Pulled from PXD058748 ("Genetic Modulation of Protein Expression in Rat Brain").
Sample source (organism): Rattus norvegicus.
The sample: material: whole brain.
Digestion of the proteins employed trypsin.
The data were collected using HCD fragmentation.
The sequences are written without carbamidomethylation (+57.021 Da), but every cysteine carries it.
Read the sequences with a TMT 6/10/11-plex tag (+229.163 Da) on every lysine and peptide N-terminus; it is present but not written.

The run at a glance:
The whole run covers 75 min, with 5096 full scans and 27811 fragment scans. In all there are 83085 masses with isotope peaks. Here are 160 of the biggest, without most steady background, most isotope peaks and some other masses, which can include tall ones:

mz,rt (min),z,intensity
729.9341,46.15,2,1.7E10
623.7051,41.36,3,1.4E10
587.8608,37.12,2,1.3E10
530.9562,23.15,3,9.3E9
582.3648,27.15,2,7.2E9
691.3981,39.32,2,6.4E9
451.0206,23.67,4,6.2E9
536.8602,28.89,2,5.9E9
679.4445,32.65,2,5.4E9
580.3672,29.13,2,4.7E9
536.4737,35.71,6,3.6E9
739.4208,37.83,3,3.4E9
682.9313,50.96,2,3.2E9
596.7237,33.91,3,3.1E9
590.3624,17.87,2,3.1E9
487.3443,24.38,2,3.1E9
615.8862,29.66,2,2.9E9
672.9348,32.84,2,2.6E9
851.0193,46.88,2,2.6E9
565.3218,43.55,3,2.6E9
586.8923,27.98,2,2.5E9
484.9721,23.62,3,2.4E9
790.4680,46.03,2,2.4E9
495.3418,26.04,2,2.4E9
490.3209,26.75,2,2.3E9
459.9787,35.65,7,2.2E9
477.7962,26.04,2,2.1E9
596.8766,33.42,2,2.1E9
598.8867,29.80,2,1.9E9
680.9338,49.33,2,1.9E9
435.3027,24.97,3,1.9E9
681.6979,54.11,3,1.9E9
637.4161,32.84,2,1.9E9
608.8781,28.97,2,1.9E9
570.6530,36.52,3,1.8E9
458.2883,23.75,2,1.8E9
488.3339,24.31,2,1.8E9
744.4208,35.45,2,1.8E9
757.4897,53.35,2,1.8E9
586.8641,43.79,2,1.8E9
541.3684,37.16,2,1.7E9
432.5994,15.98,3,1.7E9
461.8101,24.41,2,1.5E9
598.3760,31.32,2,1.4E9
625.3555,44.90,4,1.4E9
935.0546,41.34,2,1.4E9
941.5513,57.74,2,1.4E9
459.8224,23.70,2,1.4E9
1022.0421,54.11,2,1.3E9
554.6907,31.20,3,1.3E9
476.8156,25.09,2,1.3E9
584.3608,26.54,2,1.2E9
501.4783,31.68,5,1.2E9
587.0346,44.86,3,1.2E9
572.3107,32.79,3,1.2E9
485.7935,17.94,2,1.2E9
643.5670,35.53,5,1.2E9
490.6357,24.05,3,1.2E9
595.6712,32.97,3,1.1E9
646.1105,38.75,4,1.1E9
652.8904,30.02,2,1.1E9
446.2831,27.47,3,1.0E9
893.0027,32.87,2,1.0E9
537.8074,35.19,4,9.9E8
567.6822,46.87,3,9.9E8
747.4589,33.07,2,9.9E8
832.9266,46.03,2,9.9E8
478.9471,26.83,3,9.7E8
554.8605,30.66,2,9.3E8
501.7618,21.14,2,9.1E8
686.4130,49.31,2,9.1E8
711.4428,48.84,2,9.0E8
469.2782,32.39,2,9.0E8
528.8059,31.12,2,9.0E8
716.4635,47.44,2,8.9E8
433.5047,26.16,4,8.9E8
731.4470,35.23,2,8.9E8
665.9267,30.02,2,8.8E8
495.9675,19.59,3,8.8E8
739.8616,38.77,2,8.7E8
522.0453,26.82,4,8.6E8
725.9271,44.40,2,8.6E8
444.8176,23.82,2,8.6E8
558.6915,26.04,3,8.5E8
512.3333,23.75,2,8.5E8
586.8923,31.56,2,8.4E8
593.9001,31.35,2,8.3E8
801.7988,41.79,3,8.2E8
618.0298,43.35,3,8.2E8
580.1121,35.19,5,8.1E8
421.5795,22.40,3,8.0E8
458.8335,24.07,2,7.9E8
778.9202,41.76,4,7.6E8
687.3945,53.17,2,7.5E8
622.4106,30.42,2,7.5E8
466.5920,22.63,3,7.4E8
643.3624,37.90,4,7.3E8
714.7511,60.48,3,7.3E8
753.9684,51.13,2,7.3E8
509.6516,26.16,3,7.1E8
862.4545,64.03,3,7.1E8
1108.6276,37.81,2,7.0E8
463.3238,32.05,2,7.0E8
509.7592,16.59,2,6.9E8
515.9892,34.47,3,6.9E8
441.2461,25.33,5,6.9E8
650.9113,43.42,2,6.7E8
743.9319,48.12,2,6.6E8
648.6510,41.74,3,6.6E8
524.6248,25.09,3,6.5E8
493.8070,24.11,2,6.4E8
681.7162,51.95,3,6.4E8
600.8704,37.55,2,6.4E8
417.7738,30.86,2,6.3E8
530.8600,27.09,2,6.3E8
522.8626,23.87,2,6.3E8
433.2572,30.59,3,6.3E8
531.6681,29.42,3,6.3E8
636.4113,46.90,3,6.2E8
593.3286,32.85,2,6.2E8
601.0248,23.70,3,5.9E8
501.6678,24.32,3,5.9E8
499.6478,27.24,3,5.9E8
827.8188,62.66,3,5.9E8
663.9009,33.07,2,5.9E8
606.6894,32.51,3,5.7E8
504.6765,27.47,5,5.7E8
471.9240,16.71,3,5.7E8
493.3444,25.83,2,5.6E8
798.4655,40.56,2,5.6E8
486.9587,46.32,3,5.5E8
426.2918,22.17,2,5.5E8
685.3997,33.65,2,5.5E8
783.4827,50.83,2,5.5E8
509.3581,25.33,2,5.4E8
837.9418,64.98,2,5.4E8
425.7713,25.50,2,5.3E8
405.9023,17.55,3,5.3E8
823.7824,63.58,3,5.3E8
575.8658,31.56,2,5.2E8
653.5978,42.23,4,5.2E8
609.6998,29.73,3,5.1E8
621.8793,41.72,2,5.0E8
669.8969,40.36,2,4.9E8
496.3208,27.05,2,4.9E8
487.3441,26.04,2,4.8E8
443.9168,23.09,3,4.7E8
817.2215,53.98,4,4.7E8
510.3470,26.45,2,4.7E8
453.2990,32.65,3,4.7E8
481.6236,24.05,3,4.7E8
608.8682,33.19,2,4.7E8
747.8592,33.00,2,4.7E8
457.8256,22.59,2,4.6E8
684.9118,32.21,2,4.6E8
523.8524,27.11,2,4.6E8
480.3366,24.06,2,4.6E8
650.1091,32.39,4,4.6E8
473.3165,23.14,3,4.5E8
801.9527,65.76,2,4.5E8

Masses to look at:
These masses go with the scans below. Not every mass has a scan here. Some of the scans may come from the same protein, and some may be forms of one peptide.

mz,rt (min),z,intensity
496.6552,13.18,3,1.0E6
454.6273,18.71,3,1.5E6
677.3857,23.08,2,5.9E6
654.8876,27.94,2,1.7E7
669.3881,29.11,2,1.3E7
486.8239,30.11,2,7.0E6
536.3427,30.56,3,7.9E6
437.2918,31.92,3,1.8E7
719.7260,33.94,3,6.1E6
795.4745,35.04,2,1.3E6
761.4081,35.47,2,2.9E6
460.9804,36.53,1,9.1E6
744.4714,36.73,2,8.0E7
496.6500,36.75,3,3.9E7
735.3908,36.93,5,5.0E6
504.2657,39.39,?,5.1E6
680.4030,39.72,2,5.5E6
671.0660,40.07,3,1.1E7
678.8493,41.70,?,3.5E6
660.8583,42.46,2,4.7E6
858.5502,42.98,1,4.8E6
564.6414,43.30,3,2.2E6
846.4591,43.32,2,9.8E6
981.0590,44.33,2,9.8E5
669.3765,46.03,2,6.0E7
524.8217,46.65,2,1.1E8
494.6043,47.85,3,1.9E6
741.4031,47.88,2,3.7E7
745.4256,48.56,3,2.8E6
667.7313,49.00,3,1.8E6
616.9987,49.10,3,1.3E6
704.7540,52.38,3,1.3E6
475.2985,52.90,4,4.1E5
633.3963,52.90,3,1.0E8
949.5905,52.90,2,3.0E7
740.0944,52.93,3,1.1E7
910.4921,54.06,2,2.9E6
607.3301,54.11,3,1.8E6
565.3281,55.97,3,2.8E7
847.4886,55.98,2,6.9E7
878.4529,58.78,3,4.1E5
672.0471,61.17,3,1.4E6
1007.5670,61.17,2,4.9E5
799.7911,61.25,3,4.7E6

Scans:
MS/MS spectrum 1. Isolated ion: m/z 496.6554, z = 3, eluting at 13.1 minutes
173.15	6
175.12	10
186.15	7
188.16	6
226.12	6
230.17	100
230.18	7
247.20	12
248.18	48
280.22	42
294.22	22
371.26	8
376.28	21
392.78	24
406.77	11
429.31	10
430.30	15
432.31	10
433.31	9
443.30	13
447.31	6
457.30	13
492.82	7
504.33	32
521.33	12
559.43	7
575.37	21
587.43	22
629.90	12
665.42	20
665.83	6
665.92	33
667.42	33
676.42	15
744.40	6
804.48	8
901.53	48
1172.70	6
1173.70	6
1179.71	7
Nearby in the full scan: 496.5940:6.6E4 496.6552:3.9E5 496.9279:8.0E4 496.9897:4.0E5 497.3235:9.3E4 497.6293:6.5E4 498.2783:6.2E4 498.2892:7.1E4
Peptide call: KPGATAGAK [0.99]
Fragment ions:
376.28: y1
447.31: y2
504.33: y3
575.37: y4
676.42: y5
804.48: y7
901.53: y8
587.43: b1
294.22: b1++
371.26: b3++
406.77: b4++
457.30: b5++
492.82: b6++
521.33: b7++
429.31: y2-H2O
559.43: a1
226.12: PGA internal
230.17: tag ion

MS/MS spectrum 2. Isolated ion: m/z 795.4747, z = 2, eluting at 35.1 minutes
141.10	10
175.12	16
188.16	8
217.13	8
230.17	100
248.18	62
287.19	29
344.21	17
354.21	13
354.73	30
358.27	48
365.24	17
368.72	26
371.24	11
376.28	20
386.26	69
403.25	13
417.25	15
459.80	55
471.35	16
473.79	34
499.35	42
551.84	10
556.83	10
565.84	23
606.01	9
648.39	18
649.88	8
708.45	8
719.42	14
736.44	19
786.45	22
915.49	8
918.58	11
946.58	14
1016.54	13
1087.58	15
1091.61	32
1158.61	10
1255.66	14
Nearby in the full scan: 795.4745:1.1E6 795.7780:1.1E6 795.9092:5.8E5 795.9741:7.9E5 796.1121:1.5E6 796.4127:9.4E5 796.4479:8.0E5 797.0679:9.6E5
Peptide call: GVLPFQAGSQK [0.99]
Fragment ions:
376.28: y1
648.39: y4
719.42: y5
1091.61: y8
287.19: b1
386.26: b2
499.35: b3
358.27: a2
471.35: a3
230.17: tag ion

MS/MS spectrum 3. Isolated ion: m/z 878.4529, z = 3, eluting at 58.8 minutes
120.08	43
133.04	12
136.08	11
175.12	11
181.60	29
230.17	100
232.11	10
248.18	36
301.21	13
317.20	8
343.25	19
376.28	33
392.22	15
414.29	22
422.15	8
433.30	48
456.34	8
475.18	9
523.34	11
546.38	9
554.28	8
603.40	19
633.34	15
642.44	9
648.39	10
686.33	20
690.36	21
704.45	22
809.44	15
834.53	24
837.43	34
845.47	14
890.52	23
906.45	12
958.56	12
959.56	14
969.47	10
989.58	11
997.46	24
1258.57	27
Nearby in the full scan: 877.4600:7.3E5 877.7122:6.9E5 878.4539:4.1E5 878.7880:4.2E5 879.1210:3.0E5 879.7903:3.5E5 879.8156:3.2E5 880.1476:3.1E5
Peptide call: STSQGFCFNILCVGETGIGK [0.99]
Fragment ions:
376.28: y1
433.30: y2
546.38: y3
603.40: y4
704.45: y5
890.52: y7
989.58: y8
317.20: b1
633.34: b4
690.36: b5
837.43: b6
997.46: b7
1258.57: b9
809.44: a6
969.47: a7
422.15: CFN internal
120.08: Imm-F
133.04: Imm-C(cam)
230.17: tag ion

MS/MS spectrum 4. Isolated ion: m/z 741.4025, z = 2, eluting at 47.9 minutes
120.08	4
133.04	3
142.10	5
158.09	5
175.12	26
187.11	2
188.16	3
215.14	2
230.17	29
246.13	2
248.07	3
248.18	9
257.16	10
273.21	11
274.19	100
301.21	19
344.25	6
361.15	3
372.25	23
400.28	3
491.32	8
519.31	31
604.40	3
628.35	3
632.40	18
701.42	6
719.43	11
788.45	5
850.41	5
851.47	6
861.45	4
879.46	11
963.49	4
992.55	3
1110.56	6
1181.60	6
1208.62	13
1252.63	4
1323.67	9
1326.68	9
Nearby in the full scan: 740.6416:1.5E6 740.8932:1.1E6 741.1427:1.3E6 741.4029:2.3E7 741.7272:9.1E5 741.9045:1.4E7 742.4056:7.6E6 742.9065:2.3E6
Peptide call: AAFLSCLTDVR [0.99]
Fragment ions:
175.12: y1
274.19: y2
850.41: y7
963.49: y8
1110.56: y9
1181.60: y10
301.21: b1
372.25: b2
519.31: b3
632.40: b4
719.43: b5
879.46: b6
992.55: b7
1208.62: b9
158.09: y1-NH3
257.16: y2-NH3
701.42: b5-H2O
861.45: b6-H2O
273.21: a1
344.25: a2
491.32: a3
604.40: a4
851.47: a6
215.14: LT internal
248.07: SC internal
361.15: LSC internal
120.08: Imm-F
133.04: Imm-C(cam)
230.17: tag ion

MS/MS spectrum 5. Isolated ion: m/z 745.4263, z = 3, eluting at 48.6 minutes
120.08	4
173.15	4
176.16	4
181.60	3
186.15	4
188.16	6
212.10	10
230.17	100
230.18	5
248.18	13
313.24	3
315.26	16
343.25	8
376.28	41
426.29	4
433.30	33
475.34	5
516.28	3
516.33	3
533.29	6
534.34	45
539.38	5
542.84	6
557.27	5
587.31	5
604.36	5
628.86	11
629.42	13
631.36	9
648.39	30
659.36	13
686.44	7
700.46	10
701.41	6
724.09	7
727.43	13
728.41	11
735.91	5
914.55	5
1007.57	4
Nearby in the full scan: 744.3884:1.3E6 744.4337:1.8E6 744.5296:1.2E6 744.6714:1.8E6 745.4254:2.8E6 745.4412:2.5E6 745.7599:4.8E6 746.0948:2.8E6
Peptide call: IM(+15.99)LFIDGDRIDAPGVK [0.90]
Fragment ions:
376.28: y1
475.34: y2
629.42: y4
700.46: y5
542.84: y8++
628.86: y10++
343.25: b1
426.29: b2-CH4SO
539.38: b3-CH4SO
686.44: b4-CH4SO
914.55: b6-CH4SO
315.26: a1
724.09: precursor-CH4SO+++
120.08: Imm-F
230.17: tag ion

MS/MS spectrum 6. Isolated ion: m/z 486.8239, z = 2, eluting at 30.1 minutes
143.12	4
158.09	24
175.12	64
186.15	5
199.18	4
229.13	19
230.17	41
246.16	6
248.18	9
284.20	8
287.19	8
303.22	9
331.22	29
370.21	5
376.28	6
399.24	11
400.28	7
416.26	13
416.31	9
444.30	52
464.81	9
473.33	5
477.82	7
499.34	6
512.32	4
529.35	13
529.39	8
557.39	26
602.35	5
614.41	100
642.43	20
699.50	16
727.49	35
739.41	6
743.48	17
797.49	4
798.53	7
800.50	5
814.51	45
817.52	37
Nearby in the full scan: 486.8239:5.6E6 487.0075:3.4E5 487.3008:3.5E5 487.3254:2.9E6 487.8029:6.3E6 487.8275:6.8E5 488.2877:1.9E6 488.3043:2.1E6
Peptide call: TLIGLAR [0.65]; TILGIAR [0.15]; TILGLAR [0.15]
Fragment ions, assuming the first:
175.12: y1
246.16: y2
416.26: y4
529.35: y5
642.43: y6
331.22: b1
444.30: b2
557.39: b3
614.41: b4
727.49: b5
798.53: b6
158.09: y1-NH3
229.13: y2-NH3
399.24: y4-NH3
512.32: y5-NH3
303.22: a1
416.31: a2
529.39: a3
699.50: a5
477.82: precursor-H2O++
284.20: LIG internal
230.17: tag ion

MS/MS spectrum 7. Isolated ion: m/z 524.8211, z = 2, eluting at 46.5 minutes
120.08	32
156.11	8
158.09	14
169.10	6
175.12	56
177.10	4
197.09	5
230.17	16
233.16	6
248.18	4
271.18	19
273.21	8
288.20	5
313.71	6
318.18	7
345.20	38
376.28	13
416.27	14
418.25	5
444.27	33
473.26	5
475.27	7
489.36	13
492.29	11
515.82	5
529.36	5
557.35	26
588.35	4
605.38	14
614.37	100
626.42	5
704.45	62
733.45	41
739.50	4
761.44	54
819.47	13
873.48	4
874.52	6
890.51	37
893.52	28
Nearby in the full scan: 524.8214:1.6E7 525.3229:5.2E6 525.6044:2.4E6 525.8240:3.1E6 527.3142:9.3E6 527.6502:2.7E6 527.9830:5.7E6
Peptide call: DVLGFLR [0.99]
Fragment ions:
175.12: y1
288.20: y2
492.29: y4
605.38: y5
704.45: y6
345.20: b1
444.27: b2
557.35: b3
614.37: b4
761.44: b5
874.52: b6
158.09: y1-NH3
271.18: y2-NH3
418.25: y3-NH3
475.27: y4-NH3
588.35: y5-NH3
416.27: a2
529.36: a3
733.45: a5
515.82: precursor-H2O++
318.18: LGF internal
120.08: Imm-F
230.17: tag ion

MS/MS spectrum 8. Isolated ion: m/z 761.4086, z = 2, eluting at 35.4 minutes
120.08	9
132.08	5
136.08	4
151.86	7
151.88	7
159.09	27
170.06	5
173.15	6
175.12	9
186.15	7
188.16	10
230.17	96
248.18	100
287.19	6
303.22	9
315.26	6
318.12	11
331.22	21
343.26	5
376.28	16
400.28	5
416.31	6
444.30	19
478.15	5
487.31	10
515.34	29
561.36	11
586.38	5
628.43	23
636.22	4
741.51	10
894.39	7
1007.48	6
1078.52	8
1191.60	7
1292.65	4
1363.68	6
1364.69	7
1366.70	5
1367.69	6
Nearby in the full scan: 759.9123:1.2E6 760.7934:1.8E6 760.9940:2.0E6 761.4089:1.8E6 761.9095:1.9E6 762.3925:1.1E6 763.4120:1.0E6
Peptide call: TLALLQTGCCR [0.99]
Fragment ions:
175.12: y1
894.39: y7
1007.48: y8
1078.52: y9
1191.60: y10
331.22: b1
444.30: b2
515.34: b3
628.43: b4
741.51: b5
318.12: y2-NH3
478.15: y3-NH3
636.22: y5-NH3
303.22: a1
416.31: a2
230.17: tag ion

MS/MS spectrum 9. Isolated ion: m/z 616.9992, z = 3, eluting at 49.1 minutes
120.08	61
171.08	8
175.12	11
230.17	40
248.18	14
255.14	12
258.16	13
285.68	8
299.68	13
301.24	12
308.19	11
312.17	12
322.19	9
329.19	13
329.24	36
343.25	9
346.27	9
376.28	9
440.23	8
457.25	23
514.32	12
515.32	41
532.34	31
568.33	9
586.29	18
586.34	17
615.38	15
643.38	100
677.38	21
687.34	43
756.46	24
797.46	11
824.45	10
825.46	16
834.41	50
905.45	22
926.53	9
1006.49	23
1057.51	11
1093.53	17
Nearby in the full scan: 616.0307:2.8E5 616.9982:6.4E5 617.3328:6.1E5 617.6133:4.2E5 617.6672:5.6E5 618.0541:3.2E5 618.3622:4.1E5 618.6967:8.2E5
Peptide call: VWQLSTAFTEQGPR [0.99]
Fragment ions:
175.12: y1
329.19: y3
457.25: y4
586.29: y5
687.34: y6
834.41: y7
905.45: y8
1006.49: y9
1093.53: y10
329.24: b1
515.32: b2
643.38: b3
756.46: b4
255.14: y2-NH3
312.17: y3-NH3
440.23: y4-NH3
926.53: b6-H2O
301.24: a1
615.38: a3
120.08: Imm-F
230.17: tag ion

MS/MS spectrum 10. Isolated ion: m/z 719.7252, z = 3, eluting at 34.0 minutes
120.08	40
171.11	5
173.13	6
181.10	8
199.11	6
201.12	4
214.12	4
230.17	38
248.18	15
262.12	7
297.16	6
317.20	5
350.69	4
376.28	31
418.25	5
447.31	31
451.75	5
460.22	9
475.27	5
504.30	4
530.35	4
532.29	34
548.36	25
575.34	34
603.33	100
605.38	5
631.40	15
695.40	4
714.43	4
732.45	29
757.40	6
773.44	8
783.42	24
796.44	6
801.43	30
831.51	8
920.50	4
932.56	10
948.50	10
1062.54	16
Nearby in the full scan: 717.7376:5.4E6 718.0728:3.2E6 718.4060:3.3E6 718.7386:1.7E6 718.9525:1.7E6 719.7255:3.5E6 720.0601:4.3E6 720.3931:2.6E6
Peptide call: STGGAPTFNVTVTM(+15.99)TAK [0.99]
Fragment ions:
376.28: y1
447.31: y2
548.36: y3
695.40: y4
796.44: y5
317.20: b1
418.25: b2
475.27: b3
532.29: b4
603.33: b5
801.43: b7
948.50: b8
1062.54: b9
530.35: y3-H2O
631.40: y4-CH4SO
732.45: y5-CH4SO
831.51: y6-CH4SO
932.56: y7-CH4SO
783.42: b7-H2O
504.30: a4
575.34: a5
773.44: a7
920.50: a8
171.11: PT-CO internal
173.13: VT-CO internal
181.10: PT-H2O internal
199.11: PT internal
201.12: VT internal
214.12: NV internal
262.12: FN internal
460.22: PTFN internal
120.08: Imm-F
230.17: tag ion

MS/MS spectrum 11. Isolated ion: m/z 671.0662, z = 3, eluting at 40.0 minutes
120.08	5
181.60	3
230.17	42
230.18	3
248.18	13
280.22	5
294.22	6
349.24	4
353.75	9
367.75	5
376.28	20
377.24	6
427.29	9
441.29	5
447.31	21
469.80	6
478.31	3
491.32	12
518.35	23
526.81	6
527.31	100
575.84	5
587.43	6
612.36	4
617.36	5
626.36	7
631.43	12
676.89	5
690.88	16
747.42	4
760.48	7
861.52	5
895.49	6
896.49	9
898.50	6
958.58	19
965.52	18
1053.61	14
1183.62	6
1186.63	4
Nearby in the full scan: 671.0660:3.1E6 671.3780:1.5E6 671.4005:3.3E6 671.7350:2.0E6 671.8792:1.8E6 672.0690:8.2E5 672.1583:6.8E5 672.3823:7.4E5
Peptide call: KFFGDPTELAAK [0.99]
Fragment ions:
376.28: y1
447.31: y2
518.35: y3
631.43: y4
760.48: y5
861.52: y6
958.58: y7
587.43: b1
294.22: b1++
367.75: b2++
441.29: b3++
469.80: b4++
1053.61: b5
527.31: b5++
575.84: b6++
626.36: b7++
690.88: b8++
747.42: b9++
617.36: b7-H2O++
120.08: Imm-F
230.17: tag ion

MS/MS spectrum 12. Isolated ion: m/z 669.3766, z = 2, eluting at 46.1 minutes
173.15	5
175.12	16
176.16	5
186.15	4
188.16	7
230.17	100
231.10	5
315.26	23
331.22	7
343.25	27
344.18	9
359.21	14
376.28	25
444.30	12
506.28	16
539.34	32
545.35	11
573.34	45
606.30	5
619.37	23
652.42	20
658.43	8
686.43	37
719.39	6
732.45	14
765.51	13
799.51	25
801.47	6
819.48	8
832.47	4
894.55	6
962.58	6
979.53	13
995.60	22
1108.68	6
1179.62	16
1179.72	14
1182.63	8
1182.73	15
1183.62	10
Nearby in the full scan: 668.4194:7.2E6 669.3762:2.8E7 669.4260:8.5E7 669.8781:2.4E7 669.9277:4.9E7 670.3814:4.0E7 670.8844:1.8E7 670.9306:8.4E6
Peptide call: EFILSCLAR [0.99]
Fragment ions:
175.12: y1
606.30: y5
719.39: y6
832.47: y7
979.53: y8
359.21: b1
506.28: b2
619.37: b3
732.45: b4
819.48: b5
801.47: b5-H2O
331.22: a1
230.17: tag ion
Probably co-isolated: ITELLYK/2 at m/z 669.43, with y1 376.28, b2 444.30, y2 539.34, b3 573.34, y3 652.42, b4 686.43, y4 765.51, b5 799.51, y5 894.55, b6 962.58, y6 995.60

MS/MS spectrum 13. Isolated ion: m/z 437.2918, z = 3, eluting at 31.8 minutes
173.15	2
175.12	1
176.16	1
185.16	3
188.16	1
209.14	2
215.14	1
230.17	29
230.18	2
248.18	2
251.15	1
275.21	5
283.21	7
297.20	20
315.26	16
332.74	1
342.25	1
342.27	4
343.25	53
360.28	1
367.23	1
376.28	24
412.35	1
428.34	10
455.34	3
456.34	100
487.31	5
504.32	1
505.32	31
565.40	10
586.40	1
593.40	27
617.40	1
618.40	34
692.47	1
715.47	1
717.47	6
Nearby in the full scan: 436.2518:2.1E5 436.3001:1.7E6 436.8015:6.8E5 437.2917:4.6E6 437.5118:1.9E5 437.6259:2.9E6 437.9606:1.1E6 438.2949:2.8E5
Peptide call: IIHVLEK [0.99]
Fragment ions:
376.28: y1
505.32: y2
618.40: y3
717.47: y4
343.25: b1
456.34: b2
593.40: b3
297.20: b3++
692.47: b4
487.31: y2-H2O
315.26: a1
428.34: a2
565.40: a3
251.15: IH internal
230.17: tag ion

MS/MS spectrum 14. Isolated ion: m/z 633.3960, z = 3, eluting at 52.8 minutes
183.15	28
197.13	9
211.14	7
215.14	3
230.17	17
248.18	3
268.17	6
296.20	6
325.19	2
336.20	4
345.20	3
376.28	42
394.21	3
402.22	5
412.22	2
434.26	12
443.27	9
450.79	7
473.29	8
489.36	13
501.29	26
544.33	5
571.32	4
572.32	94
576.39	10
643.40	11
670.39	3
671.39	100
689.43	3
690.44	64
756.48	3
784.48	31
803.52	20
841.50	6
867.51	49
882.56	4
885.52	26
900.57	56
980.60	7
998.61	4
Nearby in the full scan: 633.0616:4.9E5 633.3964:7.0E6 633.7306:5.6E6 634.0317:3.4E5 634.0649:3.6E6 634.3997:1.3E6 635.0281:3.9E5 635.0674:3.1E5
Peptide call: DGVAVITLPLGGSIK [0.99]
Fragment ions:
376.28: y1
489.36: y2
576.39: y3
690.44: y5
803.52: y6
900.57: y7
450.79: y7++
345.20: b1
402.22: b2
501.29: b3
572.32: b4
671.39: b5
784.48: b6
885.52: b7
998.61: b8
882.56: y7-H2O
867.51: b7-H2O
980.60: b8-H2O
473.29: a3
544.33: a4
643.40: a5
756.48: a6
183.15: LP-CO internal
197.13: IT-H2O internal
211.14: LP internal
215.14: IT internal
268.17: PLG internal
325.19: PLGG internal
412.22: PLGGS internal
230.17: tag ion

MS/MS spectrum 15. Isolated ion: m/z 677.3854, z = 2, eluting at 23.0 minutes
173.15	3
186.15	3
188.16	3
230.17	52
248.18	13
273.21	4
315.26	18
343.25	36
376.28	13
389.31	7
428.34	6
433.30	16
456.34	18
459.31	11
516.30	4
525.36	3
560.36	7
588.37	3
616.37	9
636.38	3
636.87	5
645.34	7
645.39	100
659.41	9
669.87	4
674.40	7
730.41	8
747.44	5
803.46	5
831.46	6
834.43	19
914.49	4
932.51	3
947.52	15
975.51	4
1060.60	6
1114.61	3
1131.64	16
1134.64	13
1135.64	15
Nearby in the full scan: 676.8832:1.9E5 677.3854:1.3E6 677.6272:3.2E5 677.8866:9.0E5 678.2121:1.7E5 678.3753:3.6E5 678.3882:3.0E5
Peptide call: LICNTM(+15.99)K [0.99]
Fragment ions:
376.28: y1
343.25: b1
456.34: b2
616.37: b3
730.41: b4
831.46: b5
459.31: y2-CH4SO
560.36: y3-CH4SO
674.40: y4-CH4SO
834.43: y5-CH4SO
947.52: y6-CH4SO
914.49: b6-CH4SO
315.26: a1
428.34: a2
588.37: a3
803.46: a5
645.39: precursor-CH4SO++
230.17: tag ion

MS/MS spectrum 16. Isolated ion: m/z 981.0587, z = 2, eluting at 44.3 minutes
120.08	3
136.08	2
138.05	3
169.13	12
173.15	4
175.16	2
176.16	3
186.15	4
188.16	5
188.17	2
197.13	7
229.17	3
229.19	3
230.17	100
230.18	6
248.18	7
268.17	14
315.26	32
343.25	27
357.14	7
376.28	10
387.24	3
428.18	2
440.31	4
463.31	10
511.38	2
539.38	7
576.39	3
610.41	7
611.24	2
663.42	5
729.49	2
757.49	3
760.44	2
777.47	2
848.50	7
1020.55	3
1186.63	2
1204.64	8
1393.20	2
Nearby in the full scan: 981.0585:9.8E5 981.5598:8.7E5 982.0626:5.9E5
Peptide call: IPVAFPSGDANSLSK [0.99]
Fragment ions:
376.28: y1
463.31: y2
576.39: y3
663.42: y4
777.47: y5
848.50: y6
1020.55: y8
1204.64: y10
343.25: b1
440.31: b2
539.38: b3
610.41: b4
757.49: b5
760.44: y5-NH3
1186.63: y10-H2O
315.26: a1
511.38: a3
729.49: a5
169.13: PV-CO internal
197.13: PV internal
268.17: PVA internal
357.14: PSGD internal
428.18: PSGDA internal
120.08: Imm-F
230.17: tag ion

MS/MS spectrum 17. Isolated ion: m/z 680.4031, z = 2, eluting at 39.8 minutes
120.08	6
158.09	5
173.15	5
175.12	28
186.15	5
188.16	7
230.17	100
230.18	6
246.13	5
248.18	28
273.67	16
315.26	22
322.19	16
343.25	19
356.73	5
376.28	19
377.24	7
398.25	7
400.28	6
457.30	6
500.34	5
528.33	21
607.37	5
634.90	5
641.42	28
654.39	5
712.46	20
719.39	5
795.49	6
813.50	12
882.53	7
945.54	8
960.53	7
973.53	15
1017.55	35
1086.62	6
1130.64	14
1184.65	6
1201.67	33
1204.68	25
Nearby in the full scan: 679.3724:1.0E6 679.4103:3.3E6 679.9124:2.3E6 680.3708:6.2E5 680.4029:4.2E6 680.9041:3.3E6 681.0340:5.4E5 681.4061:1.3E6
Peptide call: LGGALATCLVR [0.99]
Fragment ions:
175.12: y1
719.39: y6
960.53: y9
1017.55: y10
343.25: b1
400.28: b2
457.30: b3
528.33: b4
641.42: b5
712.46: b6
813.50: b7
973.53: b8
1086.62: b9
158.09: y1-NH3
795.49: b7-H2O
315.26: a1
500.34: a4
945.54: a8
230.17: tag ion

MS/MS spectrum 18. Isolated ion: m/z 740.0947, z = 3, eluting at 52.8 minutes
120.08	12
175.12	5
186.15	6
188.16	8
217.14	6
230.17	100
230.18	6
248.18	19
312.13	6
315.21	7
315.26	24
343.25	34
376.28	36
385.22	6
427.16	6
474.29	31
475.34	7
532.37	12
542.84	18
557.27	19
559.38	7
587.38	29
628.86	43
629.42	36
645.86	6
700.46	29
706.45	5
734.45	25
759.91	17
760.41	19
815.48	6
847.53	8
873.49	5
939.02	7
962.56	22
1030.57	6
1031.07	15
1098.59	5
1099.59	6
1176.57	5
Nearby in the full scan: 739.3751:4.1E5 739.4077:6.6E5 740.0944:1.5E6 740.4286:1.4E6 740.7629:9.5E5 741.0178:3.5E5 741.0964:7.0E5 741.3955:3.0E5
Relative to scan 5, this peptide measures about 15.99 Da lighter. Shared peaks include that scan's b1, y1, y2, y4, y5, y8++ and y10++.
Peptide call: IMLFIDGDRIDAPGVK [0.99]
Fragment ions:
376.28: y1
475.34: y2
532.37: y3
629.42: y4
315.21: y4++
700.46: y5
815.48: y6
542.84: y8++
628.86: y10++
343.25: b1
474.29: b2
587.38: b3
734.45: b4
847.53: b5
962.56: b6
645.86: b9++
759.91: b11++
315.26: a1
559.38: a3
706.45: a4
385.22: DRI internal
120.08: Imm-F
230.17: tag ion
760.41: b11++ isotope

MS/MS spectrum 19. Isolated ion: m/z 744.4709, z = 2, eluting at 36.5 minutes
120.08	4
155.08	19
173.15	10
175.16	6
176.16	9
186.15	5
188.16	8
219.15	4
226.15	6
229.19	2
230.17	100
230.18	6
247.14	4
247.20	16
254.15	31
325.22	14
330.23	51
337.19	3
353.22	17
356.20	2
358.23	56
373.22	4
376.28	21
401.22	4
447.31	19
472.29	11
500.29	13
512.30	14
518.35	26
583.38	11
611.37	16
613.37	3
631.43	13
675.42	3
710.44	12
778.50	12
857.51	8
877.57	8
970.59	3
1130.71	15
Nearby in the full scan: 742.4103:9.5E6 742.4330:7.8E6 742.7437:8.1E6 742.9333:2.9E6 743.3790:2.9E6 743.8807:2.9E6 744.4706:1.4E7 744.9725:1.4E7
Peptide call: QPGVVFIAAK [0.99]
Fragment ions:
376.28: y1
447.31: y2
518.35: y3
631.43: y4
778.50: y5
877.57: y6
1130.71: y9
358.23: b1
512.30: b3
611.37: b4
710.44: b5
857.51: b6
970.59: b7
330.23: a1
583.38: a4
155.08: PG internal
219.15: VF-CO internal
247.14: VF internal
254.15: PGV internal
353.22: PGVV internal
500.29: PGVVF internal
613.37: PGVVFI internal
120.08: Imm-F
230.17: tag ion

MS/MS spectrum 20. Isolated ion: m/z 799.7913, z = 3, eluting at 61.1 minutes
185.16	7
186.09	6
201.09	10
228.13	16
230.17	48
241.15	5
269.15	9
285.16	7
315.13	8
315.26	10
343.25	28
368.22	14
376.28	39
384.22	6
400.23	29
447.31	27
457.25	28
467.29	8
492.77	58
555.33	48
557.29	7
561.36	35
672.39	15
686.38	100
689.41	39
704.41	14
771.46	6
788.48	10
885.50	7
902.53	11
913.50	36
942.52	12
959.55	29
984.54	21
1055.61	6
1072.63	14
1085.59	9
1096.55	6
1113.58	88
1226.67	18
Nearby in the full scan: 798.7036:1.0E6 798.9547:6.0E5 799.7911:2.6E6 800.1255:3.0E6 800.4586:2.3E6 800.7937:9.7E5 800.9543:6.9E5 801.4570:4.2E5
Peptide call: LPDMLNAEIVLGNVQNAK [0.99]
Fragment ions:
376.28: y1
447.31: y2
561.36: y3
689.41: y4
788.48: y5
902.53: y6
959.55: y7
1072.63: y8
343.25: b1
555.33: b3
686.38: b4
913.50: b6
984.54: b7
1113.58: b8
1226.67: b9
672.39: y4-NH3
771.46: y5-NH3
885.50: y6-NH3
942.52: y7-NH3
1055.61: y8-NH3
1096.55: b8-NH3
315.26: a1
1085.59: a8
186.09: NA internal
201.09: AE internal
228.13: LN internal
285.16: LGN internal
315.13: NAE internal
384.22: VLGN internal
230.17: tag ion

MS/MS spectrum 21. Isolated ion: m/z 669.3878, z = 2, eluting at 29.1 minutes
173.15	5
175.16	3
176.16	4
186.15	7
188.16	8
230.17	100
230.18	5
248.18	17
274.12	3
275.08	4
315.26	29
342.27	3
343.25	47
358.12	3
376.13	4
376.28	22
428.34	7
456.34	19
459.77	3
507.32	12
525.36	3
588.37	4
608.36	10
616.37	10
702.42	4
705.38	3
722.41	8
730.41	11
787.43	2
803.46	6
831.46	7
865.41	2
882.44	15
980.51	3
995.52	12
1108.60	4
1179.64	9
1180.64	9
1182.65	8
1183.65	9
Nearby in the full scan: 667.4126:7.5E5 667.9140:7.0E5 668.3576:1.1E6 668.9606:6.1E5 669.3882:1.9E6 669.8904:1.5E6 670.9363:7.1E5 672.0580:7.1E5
Relative to scan 15, the neutral mass is about 16.00 Da lighter. The peaks in common include that scan's b1, b2, b3, b4, b5 and y1.
Peptide call: LICNTMK [0.99]
Fragment ions:
376.28: y1
507.32: y2
608.36: y3
722.41: y4
882.44: y5
995.52: y6
343.25: b1
456.34: b2
616.37: b3
730.41: b4
831.46: b5
705.38: y4-NH3
865.41: y5-NH3
315.26: a1
428.34: a2
588.37: a3
702.42: a4
803.46: a5
274.12: IC internal
275.08: CN internal
358.12: CNT-H2O internal
376.13: CNT internal
230.17: tag ion

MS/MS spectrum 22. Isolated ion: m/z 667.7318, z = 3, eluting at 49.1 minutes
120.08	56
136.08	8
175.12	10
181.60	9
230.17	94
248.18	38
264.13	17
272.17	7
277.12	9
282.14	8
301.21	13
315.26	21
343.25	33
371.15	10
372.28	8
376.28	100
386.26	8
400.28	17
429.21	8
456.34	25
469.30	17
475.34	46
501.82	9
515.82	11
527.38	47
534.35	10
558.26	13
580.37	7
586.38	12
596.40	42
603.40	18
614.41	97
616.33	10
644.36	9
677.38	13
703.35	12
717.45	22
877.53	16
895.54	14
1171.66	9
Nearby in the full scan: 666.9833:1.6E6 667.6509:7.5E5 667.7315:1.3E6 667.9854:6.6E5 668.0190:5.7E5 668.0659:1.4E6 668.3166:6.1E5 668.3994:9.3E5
Peptide call: ILASPPSFELNQVK [0.99]
Fragment ions:
376.28: y1
475.34: y2
603.40: y3
717.45: y4
343.25: b1
456.34: b2
527.38: b3
614.41: b4
895.54: b7
1171.66: b9
586.38: y3-NH3
596.40: b4-H2O
877.53: b7-H2O
315.26: a1
264.13: SPP-H2O internal
277.12: FE internal
282.14: SPP internal
429.21: PPSF internal
558.26: PPSFE internal
120.08: Imm-F
230.17: tag ion

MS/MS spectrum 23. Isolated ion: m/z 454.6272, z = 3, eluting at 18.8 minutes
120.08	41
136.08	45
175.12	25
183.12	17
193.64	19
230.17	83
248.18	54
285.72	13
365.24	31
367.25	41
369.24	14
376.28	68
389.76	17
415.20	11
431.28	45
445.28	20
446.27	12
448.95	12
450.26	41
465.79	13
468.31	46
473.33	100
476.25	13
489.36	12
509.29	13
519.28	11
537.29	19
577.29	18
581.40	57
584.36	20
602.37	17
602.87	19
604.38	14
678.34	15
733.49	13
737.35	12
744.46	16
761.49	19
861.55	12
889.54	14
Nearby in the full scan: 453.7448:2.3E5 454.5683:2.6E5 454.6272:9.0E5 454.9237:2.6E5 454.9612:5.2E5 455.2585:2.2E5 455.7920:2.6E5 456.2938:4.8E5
Peptide call: RVLYQPK [0.98]
Fragment ions:
376.28: y1
473.33: y2
193.64: b1++
761.49: b4
889.54: b5
445.28: b5++
584.36: y3-NH3
468.31: b2-NH3
581.40: b3-NH3
744.46: b4-NH3
733.49: a4
861.55: a5
448.95: precursor-NH3+++
136.08: Imm-Y
230.17: tag ion

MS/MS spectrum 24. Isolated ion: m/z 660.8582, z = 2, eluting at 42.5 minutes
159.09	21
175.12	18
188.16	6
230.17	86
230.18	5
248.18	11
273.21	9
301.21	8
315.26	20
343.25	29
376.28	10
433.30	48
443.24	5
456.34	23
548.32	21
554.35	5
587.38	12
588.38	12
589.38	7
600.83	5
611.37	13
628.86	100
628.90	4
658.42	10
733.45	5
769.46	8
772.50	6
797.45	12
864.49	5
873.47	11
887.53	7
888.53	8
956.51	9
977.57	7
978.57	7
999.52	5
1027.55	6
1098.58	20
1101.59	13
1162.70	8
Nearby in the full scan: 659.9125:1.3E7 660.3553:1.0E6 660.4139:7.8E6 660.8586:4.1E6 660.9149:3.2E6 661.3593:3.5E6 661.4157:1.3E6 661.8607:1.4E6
Peptide call: AM(+15.99)GIGWWVR [0.90]
Fragment ions:
175.12: y1
873.47: y7
301.21: b1
443.24: y3-NH3
956.51: y8-CH4SO
554.35: b4-CH4SO
611.37: b5-CH4SO
797.45: b6-CH4SO
273.21: a1
628.86: precursor-CH4SO++
159.09: Imm-W
230.17: tag ion

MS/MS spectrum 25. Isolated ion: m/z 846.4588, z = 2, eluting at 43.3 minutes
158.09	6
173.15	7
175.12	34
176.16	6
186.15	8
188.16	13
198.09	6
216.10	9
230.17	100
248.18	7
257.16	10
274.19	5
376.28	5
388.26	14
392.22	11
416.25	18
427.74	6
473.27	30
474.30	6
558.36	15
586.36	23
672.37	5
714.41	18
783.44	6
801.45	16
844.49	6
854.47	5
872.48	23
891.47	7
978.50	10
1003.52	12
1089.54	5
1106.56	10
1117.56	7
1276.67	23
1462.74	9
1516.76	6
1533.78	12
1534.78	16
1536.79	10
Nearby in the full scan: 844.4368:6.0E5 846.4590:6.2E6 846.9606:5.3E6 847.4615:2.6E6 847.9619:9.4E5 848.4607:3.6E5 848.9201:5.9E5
Peptide call: WGIQSAMNTSIVR [0.99]
Fragment ions:
175.12: y1
274.19: y2
474.30: y4
891.47: y8
978.50: y9
1106.56: y10
1276.67: y12
416.25: b1
473.27: b2
586.36: b3
714.41: b4
801.45: b5
872.48: b6
1003.52: b7
1117.56: b8
158.09: y1-NH3
257.16: y2-NH3
672.37: y6-NH3
1089.54: y10-NH3
783.44: b5-H2O
854.47: b6-H2O
388.26: a1
558.36: a3
844.49: a6
198.09: QS-H2O internal
216.10: QS internal
230.17: tag ion

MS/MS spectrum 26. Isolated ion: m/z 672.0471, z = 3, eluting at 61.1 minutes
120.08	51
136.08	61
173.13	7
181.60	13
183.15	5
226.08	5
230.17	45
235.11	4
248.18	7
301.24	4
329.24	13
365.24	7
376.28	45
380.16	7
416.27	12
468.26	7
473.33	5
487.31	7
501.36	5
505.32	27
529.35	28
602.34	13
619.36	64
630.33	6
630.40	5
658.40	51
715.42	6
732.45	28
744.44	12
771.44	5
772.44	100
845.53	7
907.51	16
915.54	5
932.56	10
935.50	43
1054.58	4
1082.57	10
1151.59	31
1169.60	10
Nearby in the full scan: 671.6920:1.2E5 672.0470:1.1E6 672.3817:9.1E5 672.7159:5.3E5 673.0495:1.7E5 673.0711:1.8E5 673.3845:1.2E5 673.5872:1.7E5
Peptide call: VSLENYFSLLNEK [0.99]
Fragment ions:
376.28: y1
505.32: y2
619.36: y3
732.45: y4
845.53: y5
932.56: y6
329.24: b1
416.27: b2
529.35: b3
658.40: b4
772.44: b5
935.50: b6
1082.57: b7
1169.60: b8
487.31: y2-H2O
602.34: y3-NH3
715.42: y4-NH3
915.54: y6-NH3
1151.59: b8-H2O
301.24: a1
501.36: a3
630.40: a4
744.44: a5
907.51: a6
1054.58: a7
235.11: FS internal
120.08: Imm-F
136.08: Imm-Y
230.17: tag ion

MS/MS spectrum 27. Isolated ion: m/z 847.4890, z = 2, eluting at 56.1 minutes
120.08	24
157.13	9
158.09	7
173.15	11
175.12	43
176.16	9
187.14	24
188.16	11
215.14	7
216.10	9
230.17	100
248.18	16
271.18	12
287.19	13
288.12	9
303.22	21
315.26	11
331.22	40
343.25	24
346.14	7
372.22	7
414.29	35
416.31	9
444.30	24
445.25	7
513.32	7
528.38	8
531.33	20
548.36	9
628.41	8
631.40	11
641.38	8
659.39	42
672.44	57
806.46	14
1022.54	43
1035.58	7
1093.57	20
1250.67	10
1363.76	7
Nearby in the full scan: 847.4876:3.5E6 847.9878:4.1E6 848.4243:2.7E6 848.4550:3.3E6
Peptide call: TLSQFTDALVTIR [0.99]
Fragment ions:
175.12: y1
672.44: y6
1035.58: y9
1250.67: y11
1363.76: y12
331.22: b1
444.30: b2
531.33: b3
659.39: b4
806.46: b5
1022.54: b7
1093.57: b8
158.09: y1-NH3
271.18: y2-NH3
372.22: y3-NH3
513.32: b3-H2O
641.38: b4-H2O
303.22: a1
416.31: a2
631.40: a4
187.14: TI-CO internal
215.14: TI internal
216.10: SQ internal
288.12: TDA internal
120.08: Imm-F
230.17: tag ion

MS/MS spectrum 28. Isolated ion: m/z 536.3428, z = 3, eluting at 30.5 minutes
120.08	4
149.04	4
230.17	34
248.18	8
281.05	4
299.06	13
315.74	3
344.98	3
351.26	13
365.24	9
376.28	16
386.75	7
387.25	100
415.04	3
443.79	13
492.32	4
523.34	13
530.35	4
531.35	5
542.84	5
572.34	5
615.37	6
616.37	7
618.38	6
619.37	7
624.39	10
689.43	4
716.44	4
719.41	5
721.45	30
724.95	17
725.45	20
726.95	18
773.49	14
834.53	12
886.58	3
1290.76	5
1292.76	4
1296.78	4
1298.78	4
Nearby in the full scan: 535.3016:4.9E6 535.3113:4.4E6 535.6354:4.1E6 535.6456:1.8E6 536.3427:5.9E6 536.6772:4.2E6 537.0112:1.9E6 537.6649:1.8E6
Peptide call: AKDLPTFK [0.99]
Fragment ions:
376.28: y1
523.34: y2
624.39: y3
721.45: y4
834.53: y5
773.49: b3
387.25: b3++
886.58: b4
443.79: b4++
492.32: b5++
542.84: b6++
120.08: Imm-F
230.17: tag ion

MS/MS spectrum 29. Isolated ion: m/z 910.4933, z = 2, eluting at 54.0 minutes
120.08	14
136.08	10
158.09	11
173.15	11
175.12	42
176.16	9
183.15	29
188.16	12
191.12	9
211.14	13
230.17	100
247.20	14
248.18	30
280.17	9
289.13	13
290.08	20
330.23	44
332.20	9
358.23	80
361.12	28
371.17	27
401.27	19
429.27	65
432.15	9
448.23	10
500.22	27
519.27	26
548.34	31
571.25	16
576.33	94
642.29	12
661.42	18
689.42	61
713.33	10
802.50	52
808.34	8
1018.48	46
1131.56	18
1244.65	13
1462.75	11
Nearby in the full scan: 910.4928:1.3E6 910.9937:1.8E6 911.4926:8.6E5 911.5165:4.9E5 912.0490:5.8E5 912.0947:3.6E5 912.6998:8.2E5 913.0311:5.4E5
Peptide call: QAFLLPICEAAAMR [0.99]
Fragment ions:
175.12: y1
448.23: y4
519.27: y5
808.34: y7
1018.48: y9
1131.56: y10
1244.65: y11
1462.75: y13
358.23: b1
429.27: b2
576.33: b3
689.42: b4
802.50: b5
158.09: y1-NH3
289.13: y2-NH3
330.23: a1
401.27: a2
548.34: a3
661.42: a4
183.15: LP-CO internal
211.14: LP internal
290.08: CE internal
332.20: AFL internal
361.12: CEA internal
371.17: PIC internal
432.15: CEAA internal
500.22: PICE internal
571.25: PICEA internal
642.29: PICEAA internal
120.08: Imm-F
230.17: tag ion

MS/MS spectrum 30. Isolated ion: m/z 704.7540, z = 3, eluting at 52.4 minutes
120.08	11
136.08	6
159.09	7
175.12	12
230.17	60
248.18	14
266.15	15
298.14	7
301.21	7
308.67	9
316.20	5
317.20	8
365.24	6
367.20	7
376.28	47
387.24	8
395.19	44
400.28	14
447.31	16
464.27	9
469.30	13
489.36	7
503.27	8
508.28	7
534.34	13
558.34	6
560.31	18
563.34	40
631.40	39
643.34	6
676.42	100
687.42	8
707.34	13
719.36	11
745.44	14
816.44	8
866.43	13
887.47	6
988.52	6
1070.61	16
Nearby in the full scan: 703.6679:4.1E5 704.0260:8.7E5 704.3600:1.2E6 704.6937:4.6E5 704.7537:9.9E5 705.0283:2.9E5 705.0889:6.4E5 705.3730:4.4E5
Peptide call: SFVIPPAELAINPSAK [0.99]
Fragment ions:
376.28: y1
447.31: y2
534.34: y3
631.40: y4
316.20: y4++
745.44: y5
317.20: b1
464.27: b2
563.34: b3
676.42: b4
1070.61: b8
266.15: PPA internal
298.14: PAE internal
395.19: PPAE internal
508.28: PPAEL internal
120.08: Imm-F
230.17: tag ion
Probably co-isolated: AVCM(+15.99)LSNTTAIAEAWAR/3 at m/z 704.03, with y1 175.12, b2 400.28, y4 503.27, b3 560.31, b4 707.34, y7 816.44, y8 887.47, y9 988.52

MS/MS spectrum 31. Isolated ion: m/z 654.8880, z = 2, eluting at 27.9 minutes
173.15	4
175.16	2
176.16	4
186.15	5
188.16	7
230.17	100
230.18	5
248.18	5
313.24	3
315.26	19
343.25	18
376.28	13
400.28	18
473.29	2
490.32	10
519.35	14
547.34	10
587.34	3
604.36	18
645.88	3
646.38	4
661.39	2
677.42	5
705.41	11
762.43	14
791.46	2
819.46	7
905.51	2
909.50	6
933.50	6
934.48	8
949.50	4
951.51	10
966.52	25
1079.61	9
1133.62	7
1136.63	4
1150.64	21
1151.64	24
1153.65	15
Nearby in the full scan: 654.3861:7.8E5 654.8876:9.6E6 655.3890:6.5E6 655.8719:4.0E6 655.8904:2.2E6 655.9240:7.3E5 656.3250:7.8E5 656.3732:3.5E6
Peptide call: LGFGTNNK [0.99]
Fragment ions:
376.28: y1
490.32: y2
762.43: y5
909.50: y6
966.52: y7
343.25: b1
400.28: b2
547.34: b3
604.36: b4
705.41: b5
819.46: b6
933.50: b7
473.29: y2-NH3
587.34: y3-NH3
949.50: y7-NH3
315.26: a1
519.35: a3
677.42: a5
791.46: a6
905.51: a7
645.88: precursor-H2O++
646.38: precursor-NH3++
230.17: tag ion

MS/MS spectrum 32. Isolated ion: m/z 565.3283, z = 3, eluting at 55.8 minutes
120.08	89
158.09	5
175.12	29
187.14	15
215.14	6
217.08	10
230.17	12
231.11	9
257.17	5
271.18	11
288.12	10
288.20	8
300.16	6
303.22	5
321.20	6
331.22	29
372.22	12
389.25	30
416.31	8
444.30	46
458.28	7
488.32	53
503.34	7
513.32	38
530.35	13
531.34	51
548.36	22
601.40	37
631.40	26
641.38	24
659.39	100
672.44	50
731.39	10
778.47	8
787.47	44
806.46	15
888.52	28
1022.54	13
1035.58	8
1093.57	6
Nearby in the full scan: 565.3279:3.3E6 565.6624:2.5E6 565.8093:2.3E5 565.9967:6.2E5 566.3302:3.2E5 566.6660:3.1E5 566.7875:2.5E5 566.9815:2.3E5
Same neutral mass as scan 27, in a different charge state and at about the same time. Recurring here: scan 27's b3, b4, b5, b7, b8, y1, y6 and y9.
Peptide call: TLSQFTDALVTIR [0.99]
Fragment ions:
175.12: y1
288.20: y2
389.25: y3
488.32: y4
601.40: y5
672.44: y6
787.47: y7
888.52: y8
1035.58: y9
331.22: b1
444.30: b2
531.34: b3
659.39: b4
806.46: b5
1022.54: b7
1093.57: b8
158.09: y1-NH3
271.18: y2-NH3
372.22: y3-NH3
513.32: b3-H2O
641.38: b4-H2O
303.22: a1
416.31: a2
503.34: a3
631.40: a4
778.47: a5
187.14: TI-CO internal
215.14: TI internal
217.08: TD internal
288.12: TDA internal
300.16: DAL internal
120.08: Imm-F
230.17: tag ion

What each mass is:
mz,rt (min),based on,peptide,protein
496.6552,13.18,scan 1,KPGATAGAK,a variant or close relative of H1-4
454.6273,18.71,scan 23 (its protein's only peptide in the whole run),RVLYQPK,Fbxl16 (rests on one peptide)
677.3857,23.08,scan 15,LICNTM(+15.99)K,Ralgapa1
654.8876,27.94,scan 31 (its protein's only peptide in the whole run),LGFGTNNK,Paox (rests on one peptide)
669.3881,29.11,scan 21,LICNTMK,Ralgapa1
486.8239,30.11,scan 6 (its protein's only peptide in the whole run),TLIGLAR (I or L uncertain),Serac1 (or a close relative) (rests on one peptide)
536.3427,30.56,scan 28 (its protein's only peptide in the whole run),AKDLPTFK,Pip4k2b (rests on one peptide)
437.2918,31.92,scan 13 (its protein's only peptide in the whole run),IIHVLEK,Bag4 (rests on one peptide)
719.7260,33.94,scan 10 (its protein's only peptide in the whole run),STGGAPTFNVTVTM(+15.99)TAK,Pfn1 (rests on one peptide)
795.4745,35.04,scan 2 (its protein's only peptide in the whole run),GVLPFQAGSQK,Zc3hav1 (rests on one peptide)
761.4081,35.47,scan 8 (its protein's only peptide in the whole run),TLALLQTGCCR,Nsun4 (rests on one peptide)
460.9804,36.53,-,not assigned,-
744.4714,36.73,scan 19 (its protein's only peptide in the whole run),QPGVVFIAAK,Ctsd (rests on one peptide)
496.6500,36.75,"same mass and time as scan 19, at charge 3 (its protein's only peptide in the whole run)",QPGVVFIAAK,Ctsd (rests on one peptide)
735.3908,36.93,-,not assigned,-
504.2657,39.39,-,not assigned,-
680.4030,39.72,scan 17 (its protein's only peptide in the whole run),LGGALATCLVR,Tmem132e (rests on one peptide)
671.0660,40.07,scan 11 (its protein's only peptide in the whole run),KFFGDPTELAAK,Sptbn4 (rests on one peptide)
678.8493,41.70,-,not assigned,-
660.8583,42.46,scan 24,AM(+15.99)GIGWWVR,Dmxl2
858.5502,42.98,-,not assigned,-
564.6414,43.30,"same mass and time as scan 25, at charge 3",WGIQSAMNTSIVR,Dnajc11
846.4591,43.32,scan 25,WGIQSAMNTSIVR,Dnajc11
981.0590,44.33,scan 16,IPVAFPSGDANSLSK,Dmxl2
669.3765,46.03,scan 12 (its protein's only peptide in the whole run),EFILSCLAR,Nrbp2 (rests on one peptide)
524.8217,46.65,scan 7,DVLGFLR,Kcnc3 (or a close relative)
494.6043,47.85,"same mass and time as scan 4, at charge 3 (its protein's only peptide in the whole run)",AAFLSCLTDVR,Vps51 (rests on one peptide)
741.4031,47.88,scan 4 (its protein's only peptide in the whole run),AAFLSCLTDVR,Vps51 (rests on one peptide)
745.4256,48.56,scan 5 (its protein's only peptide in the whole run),IM(+15.99)LFIDGDRIDAPGVK,Xpnpep1 (rests on one peptide)
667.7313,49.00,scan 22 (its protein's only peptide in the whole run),ILASPPSFELNQVK,Cntn5 (rests on one peptide)
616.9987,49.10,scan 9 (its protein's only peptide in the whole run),VWQLSTAFTEQGPR,Dync2i2 (rests on one peptide)
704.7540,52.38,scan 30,SFVIPPAELAINPSAK,Astn1
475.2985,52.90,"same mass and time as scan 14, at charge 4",DGVAVITLPLGGSIK,Dmxl2
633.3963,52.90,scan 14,DGVAVITLPLGGSIK,Dmxl2
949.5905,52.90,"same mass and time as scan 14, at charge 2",DGVAVITLPLGGSIK,Dmxl2
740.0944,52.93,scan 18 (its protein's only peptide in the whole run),IMLFIDGDRIDAPGVK,Xpnpep1 (rests on one peptide)
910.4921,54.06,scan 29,QAFLLPICEAAAMR,Ralgapa1
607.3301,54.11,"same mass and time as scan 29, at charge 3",QAFLLPICEAAAMR,Ralgapa1
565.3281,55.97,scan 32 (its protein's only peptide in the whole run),TLSQFTDALVTIR,Pdk2 (rests on one peptide)
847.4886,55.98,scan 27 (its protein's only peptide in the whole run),TLSQFTDALVTIR,Pdk2 (rests on one peptide)
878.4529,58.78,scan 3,STSQGFCFNILCVGETGIGK,Septin11
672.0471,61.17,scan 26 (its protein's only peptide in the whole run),VSLENYFSLLNEK,Tspan6 (rests on one peptide)
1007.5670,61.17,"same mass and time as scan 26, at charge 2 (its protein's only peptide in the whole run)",VSLENYFSLLNEK,Tspan6 (rests on one peptide)
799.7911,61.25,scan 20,LPDMLNAEIVLGNVQNAK,Snrnp200

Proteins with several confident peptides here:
- Scans 14, 16 and 24: 3 peptides of Dmx-like 2 (Dmxl2, F1M3W5). These scans cover residues 546-560, 1211-1225 and 1633-1641 of its 3056 residues.
- Scans 15, 21 and 29: 2 peptides of Ral GTPase-activating protein subunit alpha-1 (Ralgapa1, O55007). These scans cover residues 417-430 and 1150-1156 of its 2035 residues.